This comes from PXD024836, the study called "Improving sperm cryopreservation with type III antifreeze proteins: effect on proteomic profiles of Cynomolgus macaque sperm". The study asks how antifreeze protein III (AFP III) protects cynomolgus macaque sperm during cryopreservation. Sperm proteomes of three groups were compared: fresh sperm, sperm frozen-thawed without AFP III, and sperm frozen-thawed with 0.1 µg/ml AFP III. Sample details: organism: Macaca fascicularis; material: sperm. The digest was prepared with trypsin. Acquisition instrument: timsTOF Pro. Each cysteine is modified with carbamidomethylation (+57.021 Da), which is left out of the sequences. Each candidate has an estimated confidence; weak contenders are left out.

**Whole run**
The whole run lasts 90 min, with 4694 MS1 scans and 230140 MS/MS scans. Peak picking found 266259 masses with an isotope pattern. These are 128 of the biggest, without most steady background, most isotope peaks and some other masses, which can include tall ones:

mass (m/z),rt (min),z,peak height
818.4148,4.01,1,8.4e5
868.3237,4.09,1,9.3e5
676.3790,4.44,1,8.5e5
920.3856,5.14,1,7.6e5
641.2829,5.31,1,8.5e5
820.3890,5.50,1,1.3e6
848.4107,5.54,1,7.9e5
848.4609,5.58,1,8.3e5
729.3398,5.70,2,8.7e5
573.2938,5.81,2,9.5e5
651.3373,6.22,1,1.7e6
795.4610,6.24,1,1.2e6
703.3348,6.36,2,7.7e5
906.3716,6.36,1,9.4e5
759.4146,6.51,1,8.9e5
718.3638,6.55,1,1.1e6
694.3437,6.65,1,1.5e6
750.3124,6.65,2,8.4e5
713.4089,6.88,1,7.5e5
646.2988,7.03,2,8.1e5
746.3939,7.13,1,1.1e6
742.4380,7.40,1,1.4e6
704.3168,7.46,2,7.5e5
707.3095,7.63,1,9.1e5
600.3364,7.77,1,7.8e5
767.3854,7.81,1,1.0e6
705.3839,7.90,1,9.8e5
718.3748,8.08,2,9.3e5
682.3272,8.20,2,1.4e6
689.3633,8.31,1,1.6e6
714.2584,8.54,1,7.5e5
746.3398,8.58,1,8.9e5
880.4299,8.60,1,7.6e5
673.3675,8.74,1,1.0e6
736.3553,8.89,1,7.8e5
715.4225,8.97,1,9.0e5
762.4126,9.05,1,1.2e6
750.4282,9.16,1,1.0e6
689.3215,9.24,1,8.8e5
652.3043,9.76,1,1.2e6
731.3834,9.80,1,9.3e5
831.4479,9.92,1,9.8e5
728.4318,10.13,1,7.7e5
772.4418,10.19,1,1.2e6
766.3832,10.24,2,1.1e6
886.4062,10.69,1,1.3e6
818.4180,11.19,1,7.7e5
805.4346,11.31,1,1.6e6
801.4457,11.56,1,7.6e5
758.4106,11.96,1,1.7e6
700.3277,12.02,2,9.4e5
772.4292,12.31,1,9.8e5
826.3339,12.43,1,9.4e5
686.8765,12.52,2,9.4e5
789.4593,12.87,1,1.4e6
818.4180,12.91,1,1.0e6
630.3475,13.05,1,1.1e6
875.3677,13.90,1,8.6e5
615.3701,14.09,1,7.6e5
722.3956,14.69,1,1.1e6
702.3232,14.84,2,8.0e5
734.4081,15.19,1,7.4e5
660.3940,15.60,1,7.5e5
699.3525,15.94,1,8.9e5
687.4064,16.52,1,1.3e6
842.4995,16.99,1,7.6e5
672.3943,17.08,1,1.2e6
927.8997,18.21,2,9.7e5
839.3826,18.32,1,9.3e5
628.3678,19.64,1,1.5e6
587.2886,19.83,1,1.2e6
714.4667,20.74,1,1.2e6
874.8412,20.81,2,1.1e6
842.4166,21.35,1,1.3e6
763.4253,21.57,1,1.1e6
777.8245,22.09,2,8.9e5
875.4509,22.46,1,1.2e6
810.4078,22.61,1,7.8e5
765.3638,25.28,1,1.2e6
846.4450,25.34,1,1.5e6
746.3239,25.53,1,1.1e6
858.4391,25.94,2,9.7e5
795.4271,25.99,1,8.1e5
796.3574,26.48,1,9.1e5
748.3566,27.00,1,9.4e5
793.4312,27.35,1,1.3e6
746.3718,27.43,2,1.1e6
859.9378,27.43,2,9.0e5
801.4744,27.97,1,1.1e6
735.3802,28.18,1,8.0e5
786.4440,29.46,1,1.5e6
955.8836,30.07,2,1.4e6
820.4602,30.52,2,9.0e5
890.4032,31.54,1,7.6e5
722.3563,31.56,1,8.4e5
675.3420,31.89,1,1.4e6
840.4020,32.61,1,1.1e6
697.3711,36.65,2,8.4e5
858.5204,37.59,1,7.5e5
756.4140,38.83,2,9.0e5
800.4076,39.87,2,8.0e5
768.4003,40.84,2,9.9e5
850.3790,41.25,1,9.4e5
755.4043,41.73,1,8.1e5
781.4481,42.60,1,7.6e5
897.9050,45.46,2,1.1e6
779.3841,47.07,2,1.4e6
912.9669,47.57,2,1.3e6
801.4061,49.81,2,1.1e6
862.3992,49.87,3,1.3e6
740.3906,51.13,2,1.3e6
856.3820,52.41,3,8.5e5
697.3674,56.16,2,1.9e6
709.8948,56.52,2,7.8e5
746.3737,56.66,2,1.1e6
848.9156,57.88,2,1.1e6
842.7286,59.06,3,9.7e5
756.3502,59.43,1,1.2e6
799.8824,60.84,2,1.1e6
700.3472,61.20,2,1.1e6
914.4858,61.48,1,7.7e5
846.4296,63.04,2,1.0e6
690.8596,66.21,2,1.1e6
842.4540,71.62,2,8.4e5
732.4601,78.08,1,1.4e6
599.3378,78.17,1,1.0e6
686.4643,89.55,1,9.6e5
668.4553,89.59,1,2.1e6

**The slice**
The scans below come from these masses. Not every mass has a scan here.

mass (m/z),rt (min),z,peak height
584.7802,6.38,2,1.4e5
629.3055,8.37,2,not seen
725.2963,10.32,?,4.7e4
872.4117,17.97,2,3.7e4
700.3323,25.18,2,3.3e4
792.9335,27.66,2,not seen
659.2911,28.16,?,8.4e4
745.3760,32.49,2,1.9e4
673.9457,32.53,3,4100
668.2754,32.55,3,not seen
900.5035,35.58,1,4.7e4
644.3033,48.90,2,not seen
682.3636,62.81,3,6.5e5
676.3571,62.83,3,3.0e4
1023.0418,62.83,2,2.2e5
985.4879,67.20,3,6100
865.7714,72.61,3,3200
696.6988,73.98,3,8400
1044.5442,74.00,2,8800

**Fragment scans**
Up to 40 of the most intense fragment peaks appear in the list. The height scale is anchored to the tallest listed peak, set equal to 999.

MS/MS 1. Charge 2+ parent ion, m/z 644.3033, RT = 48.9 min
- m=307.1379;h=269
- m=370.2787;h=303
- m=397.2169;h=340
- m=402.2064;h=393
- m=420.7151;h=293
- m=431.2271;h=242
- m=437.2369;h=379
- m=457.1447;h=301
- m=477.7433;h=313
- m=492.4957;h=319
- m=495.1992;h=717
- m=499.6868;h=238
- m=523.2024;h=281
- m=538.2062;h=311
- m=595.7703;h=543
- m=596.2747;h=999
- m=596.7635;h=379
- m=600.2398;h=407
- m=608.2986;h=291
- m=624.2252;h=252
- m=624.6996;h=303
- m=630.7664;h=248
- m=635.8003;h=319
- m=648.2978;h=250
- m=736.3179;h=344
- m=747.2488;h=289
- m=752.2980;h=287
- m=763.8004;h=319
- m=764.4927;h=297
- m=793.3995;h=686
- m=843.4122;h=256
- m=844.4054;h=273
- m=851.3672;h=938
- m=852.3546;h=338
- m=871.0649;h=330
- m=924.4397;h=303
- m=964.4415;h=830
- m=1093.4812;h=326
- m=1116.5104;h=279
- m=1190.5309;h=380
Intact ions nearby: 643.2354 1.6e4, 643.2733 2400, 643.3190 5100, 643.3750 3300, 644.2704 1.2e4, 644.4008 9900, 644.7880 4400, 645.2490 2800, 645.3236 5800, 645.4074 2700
Rank 1: PPEIVEQMGCK [secure, 99%]
Assignments:
307.14: y2
495.20: y4
752.30: y6
851.37: y7
964.44: y8
1093.48: y9
1190.53: y10
595.77: y10(2+)
437.24: b4
793.40: b7
924.44: b8
635.80: p-NH3(2+)

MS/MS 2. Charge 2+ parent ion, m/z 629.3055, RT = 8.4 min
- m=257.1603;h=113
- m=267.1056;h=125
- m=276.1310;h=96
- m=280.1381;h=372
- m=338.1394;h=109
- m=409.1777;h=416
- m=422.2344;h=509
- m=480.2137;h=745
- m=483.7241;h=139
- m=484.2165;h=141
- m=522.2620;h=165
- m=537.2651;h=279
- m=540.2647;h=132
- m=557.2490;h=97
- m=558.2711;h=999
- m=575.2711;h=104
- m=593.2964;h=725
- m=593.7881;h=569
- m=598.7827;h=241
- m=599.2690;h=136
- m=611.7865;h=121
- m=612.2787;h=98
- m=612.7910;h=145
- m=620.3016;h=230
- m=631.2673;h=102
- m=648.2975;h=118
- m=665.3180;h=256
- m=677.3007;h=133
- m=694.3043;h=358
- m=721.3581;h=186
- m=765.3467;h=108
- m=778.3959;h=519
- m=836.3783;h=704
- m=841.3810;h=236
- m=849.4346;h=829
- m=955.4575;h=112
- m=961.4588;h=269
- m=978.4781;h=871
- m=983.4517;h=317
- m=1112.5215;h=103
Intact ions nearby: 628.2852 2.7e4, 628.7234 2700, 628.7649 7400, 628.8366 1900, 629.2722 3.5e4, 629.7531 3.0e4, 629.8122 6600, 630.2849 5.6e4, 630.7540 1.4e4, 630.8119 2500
Rank 1: AAHEALQDFQK [secure, 99%]
Assignments:
422.23: y3
537.27: y4
665.32: y5
778.40: y6
849.43: y7
978.48: y8
558.27: y9(2+)
593.79: y10(2+)
280.14: b3
409.18: b4
480.21: b5
593.30: b6
721.36: b7
836.38: b8
983.45: b9
961.46: y8-NH3
955.46: a9
620.30: p-H2O(2+)
267.11: internal HE
276.13: internal FQ
338.14: internal AHE

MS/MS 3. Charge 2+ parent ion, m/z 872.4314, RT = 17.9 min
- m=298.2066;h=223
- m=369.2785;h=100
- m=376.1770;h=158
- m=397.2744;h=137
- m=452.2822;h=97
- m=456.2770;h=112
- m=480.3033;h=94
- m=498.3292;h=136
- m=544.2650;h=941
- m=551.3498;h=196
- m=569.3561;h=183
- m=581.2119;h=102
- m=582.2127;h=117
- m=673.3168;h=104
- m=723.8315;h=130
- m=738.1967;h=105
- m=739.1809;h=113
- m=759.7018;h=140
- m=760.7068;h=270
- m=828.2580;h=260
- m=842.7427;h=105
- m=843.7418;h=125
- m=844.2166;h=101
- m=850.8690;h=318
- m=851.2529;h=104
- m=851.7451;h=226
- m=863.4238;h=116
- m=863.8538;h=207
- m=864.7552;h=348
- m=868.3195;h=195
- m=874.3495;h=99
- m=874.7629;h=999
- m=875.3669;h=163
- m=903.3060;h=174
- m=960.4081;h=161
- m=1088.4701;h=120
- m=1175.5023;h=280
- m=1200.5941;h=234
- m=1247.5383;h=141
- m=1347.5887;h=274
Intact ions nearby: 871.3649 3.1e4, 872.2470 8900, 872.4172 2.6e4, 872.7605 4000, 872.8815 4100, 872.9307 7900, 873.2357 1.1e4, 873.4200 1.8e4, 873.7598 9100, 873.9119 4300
Rank 1: ALLVTASQCQQPADNK [secure, 99%]
Assignments:
376.18: y3
544.27: y5
960.41: y8
1088.47: y9
1175.50: y10
1347.59: y12
723.83: y13(2+)
298.21: b3
397.27: b4
498.33: b5
569.36: b6
1200.59: b11
551.35: b6-H2O
863.42: p-H2O(2+)

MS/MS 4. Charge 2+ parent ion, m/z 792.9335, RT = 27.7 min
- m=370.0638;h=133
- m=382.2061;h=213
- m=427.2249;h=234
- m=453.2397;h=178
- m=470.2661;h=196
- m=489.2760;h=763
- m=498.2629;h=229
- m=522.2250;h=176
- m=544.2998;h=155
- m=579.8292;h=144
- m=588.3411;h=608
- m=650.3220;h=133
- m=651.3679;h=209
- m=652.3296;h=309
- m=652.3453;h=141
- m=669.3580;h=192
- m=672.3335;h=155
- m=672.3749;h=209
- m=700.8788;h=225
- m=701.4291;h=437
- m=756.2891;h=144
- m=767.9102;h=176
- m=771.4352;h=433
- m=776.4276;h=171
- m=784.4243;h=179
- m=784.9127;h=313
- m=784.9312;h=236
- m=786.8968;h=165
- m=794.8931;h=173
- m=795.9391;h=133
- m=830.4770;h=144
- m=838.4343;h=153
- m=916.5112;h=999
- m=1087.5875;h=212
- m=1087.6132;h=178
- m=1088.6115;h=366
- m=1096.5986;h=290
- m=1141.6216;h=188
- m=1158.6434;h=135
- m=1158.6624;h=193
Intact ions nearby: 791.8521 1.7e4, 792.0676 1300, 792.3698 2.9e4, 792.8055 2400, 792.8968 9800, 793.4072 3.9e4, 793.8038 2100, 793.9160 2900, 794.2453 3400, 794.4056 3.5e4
Rank 1: AIGNAAK(+43.01)SQIVTNVR [probable, 90%]
Assignments:
489.28: y4
588.34: y5
701.43: y6
916.51: y8
1087.61: y9
544.30: y9(2+)
1158.66: y10
579.83: y10(2+)
672.37: y12(2+)
700.88: y13(2+)
427.22: b5
498.26: b6
669.36: b7
1096.60: b11
1141.62: y10-NH3
652.35: b7-NH3
470.27: a6
784.42: p-NH3(2+)
784.93: p-NH3(2+) isotope

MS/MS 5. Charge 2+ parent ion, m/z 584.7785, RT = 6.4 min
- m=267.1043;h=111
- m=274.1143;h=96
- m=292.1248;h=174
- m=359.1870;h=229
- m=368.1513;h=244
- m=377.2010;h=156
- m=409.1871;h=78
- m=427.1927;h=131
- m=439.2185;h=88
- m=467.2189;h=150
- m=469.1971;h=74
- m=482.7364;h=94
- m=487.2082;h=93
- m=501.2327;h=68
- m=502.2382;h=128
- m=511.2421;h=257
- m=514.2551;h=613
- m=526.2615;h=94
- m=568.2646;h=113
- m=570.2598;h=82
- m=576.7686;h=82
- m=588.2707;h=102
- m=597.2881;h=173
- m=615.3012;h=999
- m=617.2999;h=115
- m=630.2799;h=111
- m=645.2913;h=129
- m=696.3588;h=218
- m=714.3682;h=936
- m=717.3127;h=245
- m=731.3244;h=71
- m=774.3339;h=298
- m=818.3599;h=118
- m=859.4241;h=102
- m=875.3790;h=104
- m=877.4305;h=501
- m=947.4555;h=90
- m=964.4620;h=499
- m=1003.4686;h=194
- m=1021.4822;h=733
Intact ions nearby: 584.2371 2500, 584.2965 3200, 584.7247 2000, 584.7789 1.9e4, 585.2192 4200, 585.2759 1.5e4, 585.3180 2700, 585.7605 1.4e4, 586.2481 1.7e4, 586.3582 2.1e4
Rank 1: FGSYVTHETK [secure, 99%]
Assignments:
377.20: y3
514.26: y4
615.30: y5
714.37: y6
877.43: y7
439.22: y7(2+)
964.46: y8
482.74: y8(2+)
1021.48: y9
511.24: y9(2+)
292.12: b3
359.19: y3-H2O
597.29: y5-H2O
696.36: y6-H2O
859.42: y7-H2O
1003.47: y9-H2O
502.24: y9-H2O(2+)
274.11: b3-H2O
267.10: internal HE
368.15: internal THE
467.22: internal VTHE
469.20: internal THET

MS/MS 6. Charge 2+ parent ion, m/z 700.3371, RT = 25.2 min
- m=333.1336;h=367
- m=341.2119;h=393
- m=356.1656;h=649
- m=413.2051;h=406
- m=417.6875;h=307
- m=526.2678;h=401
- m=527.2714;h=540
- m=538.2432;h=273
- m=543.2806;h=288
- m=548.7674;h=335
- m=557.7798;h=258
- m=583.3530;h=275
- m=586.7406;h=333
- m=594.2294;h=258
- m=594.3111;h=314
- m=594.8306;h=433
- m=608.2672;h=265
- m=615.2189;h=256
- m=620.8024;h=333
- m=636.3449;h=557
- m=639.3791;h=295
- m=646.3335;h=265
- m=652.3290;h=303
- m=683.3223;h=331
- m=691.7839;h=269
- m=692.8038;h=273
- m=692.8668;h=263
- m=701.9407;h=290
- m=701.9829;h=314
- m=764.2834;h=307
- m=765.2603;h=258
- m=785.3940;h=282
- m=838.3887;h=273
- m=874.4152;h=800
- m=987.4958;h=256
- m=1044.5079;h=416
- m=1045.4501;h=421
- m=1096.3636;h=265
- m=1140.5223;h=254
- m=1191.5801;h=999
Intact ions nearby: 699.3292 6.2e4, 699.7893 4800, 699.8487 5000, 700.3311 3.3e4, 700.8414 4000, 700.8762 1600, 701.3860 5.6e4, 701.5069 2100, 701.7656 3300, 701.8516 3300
Rank 1: AHFGLPSVEAEDK [favoured, 75%]
Assignments:
874.42: y8
987.50: y9
1044.51: y10
1191.58: y11
356.17: b3
526.27: b5

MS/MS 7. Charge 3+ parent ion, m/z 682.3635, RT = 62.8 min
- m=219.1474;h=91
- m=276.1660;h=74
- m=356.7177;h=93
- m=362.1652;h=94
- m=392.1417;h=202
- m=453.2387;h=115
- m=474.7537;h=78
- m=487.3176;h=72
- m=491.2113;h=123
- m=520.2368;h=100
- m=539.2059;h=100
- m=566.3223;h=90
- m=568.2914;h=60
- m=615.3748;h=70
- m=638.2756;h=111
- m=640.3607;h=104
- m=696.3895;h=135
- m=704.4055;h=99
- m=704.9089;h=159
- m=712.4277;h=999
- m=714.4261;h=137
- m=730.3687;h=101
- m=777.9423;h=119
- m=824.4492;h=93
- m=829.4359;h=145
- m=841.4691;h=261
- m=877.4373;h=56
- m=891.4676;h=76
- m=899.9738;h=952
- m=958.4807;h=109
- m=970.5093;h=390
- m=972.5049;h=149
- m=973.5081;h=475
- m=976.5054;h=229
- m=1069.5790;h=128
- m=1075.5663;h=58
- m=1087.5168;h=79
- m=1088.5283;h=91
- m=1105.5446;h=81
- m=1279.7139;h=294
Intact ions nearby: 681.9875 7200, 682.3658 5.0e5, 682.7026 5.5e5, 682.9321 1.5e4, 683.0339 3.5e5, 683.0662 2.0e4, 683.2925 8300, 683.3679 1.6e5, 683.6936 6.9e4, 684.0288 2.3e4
Rank 1: VFDEFKPLVEEPQNLIK [secure, 99%]
Assignments:
487.32: y4
615.37: y5
712.43: y6
356.72: y6(2+)
841.47: y7
970.51: y8
1069.58: y9
1279.71: y11
640.36: y11(2+)
704.41: y12(2+)
777.94: y13(2+)
899.97: y15(2+)
973.51: y16(2+)
362.17: b3
491.21: b4
638.28: b5
976.51: b8
1075.57: b9
824.45: y7-NH3
891.47: y15-NH3(2+)
219.15: a2
276.17: internal FK
392.14: internal FDE
453.24: internal PQNL
520.24: internal DEFK
539.21: internal FDEF
566.32: internal PQNLI
568.29: internal PLVEE
704.91: y12(2+) isotope

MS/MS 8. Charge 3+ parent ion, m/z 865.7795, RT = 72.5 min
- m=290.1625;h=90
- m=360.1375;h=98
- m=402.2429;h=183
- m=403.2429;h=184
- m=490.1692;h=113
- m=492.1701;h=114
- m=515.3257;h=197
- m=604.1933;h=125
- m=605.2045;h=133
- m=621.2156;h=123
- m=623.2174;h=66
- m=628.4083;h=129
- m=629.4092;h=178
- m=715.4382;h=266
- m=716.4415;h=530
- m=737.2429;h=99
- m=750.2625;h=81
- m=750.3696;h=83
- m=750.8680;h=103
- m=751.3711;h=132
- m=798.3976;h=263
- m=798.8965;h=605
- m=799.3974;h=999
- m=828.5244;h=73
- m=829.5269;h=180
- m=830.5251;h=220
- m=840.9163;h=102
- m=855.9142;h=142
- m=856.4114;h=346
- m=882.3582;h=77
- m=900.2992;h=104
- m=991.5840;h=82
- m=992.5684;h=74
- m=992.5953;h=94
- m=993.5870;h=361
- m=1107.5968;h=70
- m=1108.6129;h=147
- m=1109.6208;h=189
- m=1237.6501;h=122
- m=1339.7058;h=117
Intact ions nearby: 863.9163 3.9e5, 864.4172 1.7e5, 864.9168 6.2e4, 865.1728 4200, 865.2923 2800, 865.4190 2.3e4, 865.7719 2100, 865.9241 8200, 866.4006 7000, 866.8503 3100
Rank 1: no peptide assigned

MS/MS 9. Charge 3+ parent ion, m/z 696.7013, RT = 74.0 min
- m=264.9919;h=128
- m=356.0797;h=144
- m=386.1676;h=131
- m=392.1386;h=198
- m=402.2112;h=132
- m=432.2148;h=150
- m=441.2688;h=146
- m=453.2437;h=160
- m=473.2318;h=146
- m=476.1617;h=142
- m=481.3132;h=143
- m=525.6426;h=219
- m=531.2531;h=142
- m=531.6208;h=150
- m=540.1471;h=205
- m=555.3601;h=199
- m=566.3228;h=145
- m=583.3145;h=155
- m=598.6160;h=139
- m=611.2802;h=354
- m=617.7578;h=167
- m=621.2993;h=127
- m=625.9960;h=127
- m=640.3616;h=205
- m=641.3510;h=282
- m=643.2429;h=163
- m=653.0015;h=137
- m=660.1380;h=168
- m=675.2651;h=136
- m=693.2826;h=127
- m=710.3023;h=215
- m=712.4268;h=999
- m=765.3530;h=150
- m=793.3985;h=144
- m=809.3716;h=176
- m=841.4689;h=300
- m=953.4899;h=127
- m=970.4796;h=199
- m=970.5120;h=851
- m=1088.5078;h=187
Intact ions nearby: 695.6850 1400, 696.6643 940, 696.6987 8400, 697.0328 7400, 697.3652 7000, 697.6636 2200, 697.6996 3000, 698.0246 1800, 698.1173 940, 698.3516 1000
Rank 1: VFDEFK(+43.01)PLVEEPQNLIK [outside chance, 35%]
Assignments:
712.43: y6
841.47: y7
970.51: y8
640.36: y11(2+)
809.37: b6
953.49: y8-NH3
583.31: y10-NH3(2+)
392.14: internal FDE
453.24: internal PQNL
566.32: internal PQNLI

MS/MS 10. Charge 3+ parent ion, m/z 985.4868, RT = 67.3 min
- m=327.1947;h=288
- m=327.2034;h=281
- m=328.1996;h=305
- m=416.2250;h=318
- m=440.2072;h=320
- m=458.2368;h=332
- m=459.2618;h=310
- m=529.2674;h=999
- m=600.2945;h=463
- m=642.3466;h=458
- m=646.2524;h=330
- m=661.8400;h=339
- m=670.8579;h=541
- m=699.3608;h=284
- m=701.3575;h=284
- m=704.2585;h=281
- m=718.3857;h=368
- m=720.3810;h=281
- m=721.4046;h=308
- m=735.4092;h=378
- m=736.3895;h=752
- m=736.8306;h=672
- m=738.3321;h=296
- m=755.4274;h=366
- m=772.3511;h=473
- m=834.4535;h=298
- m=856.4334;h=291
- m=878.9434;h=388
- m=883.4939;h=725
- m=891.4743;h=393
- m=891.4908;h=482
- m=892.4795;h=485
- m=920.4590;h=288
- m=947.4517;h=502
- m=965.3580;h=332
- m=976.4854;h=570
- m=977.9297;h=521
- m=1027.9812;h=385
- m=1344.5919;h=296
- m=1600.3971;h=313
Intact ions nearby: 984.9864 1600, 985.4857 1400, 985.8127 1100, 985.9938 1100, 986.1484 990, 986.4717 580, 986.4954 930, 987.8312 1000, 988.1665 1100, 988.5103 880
Rank 1: LAGEGATVAACDLDGAAAQETVQLLGGPGNK [probable, 90%]
Assignments:
529.27: y6
642.35: y7
755.43: y8
883.49: y9
670.86: y13(2+)
600.29: b7
699.36: b8
1344.59: b14
661.84: y13-H2O(2+)

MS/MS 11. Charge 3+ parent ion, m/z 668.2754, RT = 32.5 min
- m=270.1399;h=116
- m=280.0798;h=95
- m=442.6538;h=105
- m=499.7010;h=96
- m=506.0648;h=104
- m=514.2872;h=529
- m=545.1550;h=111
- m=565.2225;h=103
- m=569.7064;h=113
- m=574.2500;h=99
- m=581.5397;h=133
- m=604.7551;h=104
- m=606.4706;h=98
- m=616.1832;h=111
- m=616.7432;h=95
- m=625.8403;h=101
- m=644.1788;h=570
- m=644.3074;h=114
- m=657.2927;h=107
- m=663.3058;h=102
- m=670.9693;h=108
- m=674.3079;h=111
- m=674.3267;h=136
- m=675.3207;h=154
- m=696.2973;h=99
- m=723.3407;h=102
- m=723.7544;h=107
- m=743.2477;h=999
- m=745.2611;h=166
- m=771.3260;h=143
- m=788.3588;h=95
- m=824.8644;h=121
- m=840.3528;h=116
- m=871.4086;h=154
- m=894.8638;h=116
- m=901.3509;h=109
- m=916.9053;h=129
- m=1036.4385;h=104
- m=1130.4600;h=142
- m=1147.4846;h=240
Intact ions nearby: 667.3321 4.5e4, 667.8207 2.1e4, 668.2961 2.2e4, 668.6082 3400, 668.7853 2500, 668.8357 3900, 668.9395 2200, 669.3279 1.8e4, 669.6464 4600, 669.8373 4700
Rank 1: CHDCAVINDFN(-17.03)CPEIR [outside chance, 20%]; or CHDCAVIN(-17.03)DFNCPEIR [outside chance, 15%]
Assignments under the best match:
674.33: y5
1147.48: y9
574.25: y9(2+)
644.18: b5
743.25: b6
616.74: b10(2+)
745.26: b12(2+)
657.29: y5-NH3
1130.46: y9-NH3

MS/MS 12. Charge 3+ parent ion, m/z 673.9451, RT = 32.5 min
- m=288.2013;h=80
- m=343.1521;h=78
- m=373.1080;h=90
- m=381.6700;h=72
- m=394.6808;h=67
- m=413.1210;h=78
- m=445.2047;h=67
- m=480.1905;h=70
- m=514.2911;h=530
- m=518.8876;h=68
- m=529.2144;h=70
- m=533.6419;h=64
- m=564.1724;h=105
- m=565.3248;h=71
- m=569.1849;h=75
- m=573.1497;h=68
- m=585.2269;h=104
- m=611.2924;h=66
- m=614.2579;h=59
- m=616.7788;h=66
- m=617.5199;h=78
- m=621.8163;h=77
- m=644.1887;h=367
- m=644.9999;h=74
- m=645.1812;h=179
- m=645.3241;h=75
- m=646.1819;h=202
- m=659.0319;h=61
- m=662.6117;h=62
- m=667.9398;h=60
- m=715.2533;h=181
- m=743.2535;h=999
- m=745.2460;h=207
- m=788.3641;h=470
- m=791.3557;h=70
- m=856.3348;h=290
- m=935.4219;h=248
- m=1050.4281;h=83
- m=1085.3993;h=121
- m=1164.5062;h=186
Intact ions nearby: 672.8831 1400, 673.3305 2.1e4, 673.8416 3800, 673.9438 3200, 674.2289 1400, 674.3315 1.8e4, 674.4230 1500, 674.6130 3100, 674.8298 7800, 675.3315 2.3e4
Rank 1: CHDCAVINDFNCPEIR [secure, 99%]
Assignments:
288.20: y2
514.29: y4
788.36: y6
394.68: y6(2+)
935.42: y7
1164.51: y9
413.12: b3
573.15: b4
644.19: b5
743.25: b6
856.33: b7
1085.40: b9
667.94: p-H2O(3+)

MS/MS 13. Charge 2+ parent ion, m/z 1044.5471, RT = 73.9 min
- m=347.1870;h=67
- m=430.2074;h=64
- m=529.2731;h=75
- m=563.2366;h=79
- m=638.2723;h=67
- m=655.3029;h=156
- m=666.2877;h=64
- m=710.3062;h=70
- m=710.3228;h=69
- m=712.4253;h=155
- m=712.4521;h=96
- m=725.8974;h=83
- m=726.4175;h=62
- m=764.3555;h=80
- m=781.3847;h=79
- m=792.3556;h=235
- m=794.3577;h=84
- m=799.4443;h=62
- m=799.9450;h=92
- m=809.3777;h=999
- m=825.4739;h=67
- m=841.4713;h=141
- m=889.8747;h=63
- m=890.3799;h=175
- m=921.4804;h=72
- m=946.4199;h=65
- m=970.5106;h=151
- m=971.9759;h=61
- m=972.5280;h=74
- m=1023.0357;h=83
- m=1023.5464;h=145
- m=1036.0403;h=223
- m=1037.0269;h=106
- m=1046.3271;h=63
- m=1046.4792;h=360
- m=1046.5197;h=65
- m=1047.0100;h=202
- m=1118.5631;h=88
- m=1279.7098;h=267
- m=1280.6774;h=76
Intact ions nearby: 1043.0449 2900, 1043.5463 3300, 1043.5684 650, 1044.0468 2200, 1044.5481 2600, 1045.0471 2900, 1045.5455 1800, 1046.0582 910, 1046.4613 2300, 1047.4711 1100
Rank 1: VFDEFK(+43.01)PLVEEPQNLIK [uncertain, 40%]
Assignments:
712.43: y6
841.47: y7
970.51: y8
1279.71: y11
725.90: y12(2+)
799.44: y13(2+)
921.48: y15(2+)
638.27: b5
809.38: b6
1118.56: b9
792.36: b6-NH3
781.38: a6
1036.04: p-NH3(2+)
563.24: internal DEFK(+43.01)
799.95: y13(2+) isotope

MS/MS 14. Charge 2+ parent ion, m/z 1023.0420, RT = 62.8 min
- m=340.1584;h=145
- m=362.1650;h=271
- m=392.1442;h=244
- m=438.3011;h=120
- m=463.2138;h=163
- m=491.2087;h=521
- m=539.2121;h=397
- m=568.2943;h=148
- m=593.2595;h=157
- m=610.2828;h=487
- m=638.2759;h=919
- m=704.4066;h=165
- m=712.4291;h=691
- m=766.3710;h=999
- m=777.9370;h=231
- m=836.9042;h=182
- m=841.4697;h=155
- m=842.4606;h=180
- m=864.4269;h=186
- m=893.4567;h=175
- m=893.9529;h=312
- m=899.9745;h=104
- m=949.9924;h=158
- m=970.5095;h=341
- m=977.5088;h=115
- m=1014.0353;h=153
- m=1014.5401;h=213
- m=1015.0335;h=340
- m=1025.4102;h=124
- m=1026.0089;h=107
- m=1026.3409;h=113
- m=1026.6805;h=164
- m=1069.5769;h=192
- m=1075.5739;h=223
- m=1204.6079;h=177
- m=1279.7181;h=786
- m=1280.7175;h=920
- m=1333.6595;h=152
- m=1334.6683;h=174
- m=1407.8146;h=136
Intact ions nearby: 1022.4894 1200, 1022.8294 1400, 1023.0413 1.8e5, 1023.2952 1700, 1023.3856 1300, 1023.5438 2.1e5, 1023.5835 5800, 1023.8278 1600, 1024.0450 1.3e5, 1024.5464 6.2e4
The same neutral mass as scan 7, at another charge and at about the same time. Shared peaks include that scan's y6, y7, y8, y9, y11, y12(2+), y13(2+) and y15(2+).
Rank 1: VFDEFKPLVEEPQNLIK [secure, 99%]
Assignments:
712.43: y6
841.47: y7
970.51: y8
1069.58: y9
1279.72: y11
1407.81: y12
704.41: y12(2+)
777.94: y13(2+)
842.46: y14(2+)
899.97: y15(2+)
362.17: b3
491.21: b4
638.28: b5
766.37: b6
1075.57: b9
1204.61: b10
1333.66: b11
836.90: b14(2+)
893.46: b15(2+)
949.99: b16(2+)
463.21: a4
610.28: a5
1014.04: p-H2O(2+)
1014.54: p-NH3(2+)
340.16: internal PQN
392.14: internal FDE
438.30: internal KPLV
539.21: internal FDEF
568.29: internal PLVEE
893.95: b15(2+) isotope
1015.03: p-NH3(2+) isotope
1280.72: y11 isotope
1334.67: b11 isotope

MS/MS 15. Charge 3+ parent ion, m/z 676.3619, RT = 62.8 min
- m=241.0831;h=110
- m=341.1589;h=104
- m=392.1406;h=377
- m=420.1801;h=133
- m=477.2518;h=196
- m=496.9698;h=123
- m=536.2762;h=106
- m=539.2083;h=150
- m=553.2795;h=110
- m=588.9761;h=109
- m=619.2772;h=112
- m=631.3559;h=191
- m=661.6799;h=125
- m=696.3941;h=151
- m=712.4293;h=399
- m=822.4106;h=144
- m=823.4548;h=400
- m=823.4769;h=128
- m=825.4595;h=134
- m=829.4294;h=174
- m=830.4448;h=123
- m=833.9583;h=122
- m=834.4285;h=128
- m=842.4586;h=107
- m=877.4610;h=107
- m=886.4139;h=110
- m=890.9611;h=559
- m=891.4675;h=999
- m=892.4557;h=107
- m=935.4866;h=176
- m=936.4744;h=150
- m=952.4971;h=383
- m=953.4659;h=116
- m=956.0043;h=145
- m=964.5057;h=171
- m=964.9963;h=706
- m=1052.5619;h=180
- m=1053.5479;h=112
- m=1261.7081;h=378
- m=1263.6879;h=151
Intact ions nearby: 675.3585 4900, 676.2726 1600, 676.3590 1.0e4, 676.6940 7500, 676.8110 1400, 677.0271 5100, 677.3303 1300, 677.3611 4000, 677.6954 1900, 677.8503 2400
Rank 1: VFDEFKPLVEE(-18.01)PQNLIK [outside chance, 35%]; or VFDEFKPLVE(-18.01)EPQNLIK [outside chance, 5%]
Assignments under the best match:
712.43: y6
823.45: y7
952.50: y8
1261.71: y11
631.36: y11(2+)
890.96: y15(2+)
964.51: y16(2+)
935.49: y8-NH3
956.00: y16-NH3(2+)
392.14: internal FDE
539.21: internal FDEF
891.47: y15(2+) isotope

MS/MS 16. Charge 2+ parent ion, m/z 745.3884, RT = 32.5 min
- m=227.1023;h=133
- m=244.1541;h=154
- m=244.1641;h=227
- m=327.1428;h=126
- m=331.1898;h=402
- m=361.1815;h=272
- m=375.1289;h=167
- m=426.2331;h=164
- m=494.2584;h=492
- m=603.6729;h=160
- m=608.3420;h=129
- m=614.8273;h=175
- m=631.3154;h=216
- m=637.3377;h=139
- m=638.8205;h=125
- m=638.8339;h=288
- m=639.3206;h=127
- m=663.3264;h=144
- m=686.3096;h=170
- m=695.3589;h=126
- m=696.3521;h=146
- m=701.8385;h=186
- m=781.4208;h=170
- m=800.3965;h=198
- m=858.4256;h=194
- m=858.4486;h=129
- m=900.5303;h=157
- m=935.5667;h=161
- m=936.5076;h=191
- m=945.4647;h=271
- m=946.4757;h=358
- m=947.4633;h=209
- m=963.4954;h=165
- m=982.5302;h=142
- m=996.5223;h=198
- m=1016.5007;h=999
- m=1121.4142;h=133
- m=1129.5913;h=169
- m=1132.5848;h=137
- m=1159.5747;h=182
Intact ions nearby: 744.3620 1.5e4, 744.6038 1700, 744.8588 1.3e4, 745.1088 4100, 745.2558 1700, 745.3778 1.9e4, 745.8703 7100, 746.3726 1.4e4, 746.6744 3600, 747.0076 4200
Rank 1: VNFLASNIHYPSK [secure, 99%]
Assignments:
331.19: y3
494.26: y4
631.32: y5
858.45: y7
945.46: y8
1016.50: y9
1129.59: y10
638.83: y11(2+)
361.18: b3
996.52: b9
1159.57: b10
663.33: b12-H2O(2+)

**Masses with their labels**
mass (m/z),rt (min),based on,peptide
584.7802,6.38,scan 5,FGSYVTHETK
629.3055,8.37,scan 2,AAHEALQDFQK
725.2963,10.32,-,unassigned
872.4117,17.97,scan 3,ALLVTASQCQQPADNK
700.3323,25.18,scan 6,AHFGLPSVEAEDK (uncertain)
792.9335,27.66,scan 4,AIGNAAK(+43.01)SQIVTNVR
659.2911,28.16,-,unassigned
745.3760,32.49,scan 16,VNFLASNIHYPSK
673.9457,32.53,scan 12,CHDCAVINDFNCPEIR
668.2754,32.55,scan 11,CHDCAVINDFN(-17.03)CPEIR (only a guess)
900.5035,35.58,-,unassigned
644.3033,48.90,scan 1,PPEIVEQMGCK
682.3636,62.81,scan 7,VFDEFKPLVEEPQNLIK
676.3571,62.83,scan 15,VFDEFKPLVEE(-18.01)PQNLIK (only a guess)
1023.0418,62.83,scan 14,VFDEFKPLVEEPQNLIK
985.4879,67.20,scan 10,LAGEGATVAACDLDGAAAQETVQLLGGPGNK
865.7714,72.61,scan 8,unassigned
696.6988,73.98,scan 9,VFDEFK(+43.01)PLVEEPQNLIK (only a guess)
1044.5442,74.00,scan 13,VFDEFK(+43.01)PLVEEPQNLIK (only a guess)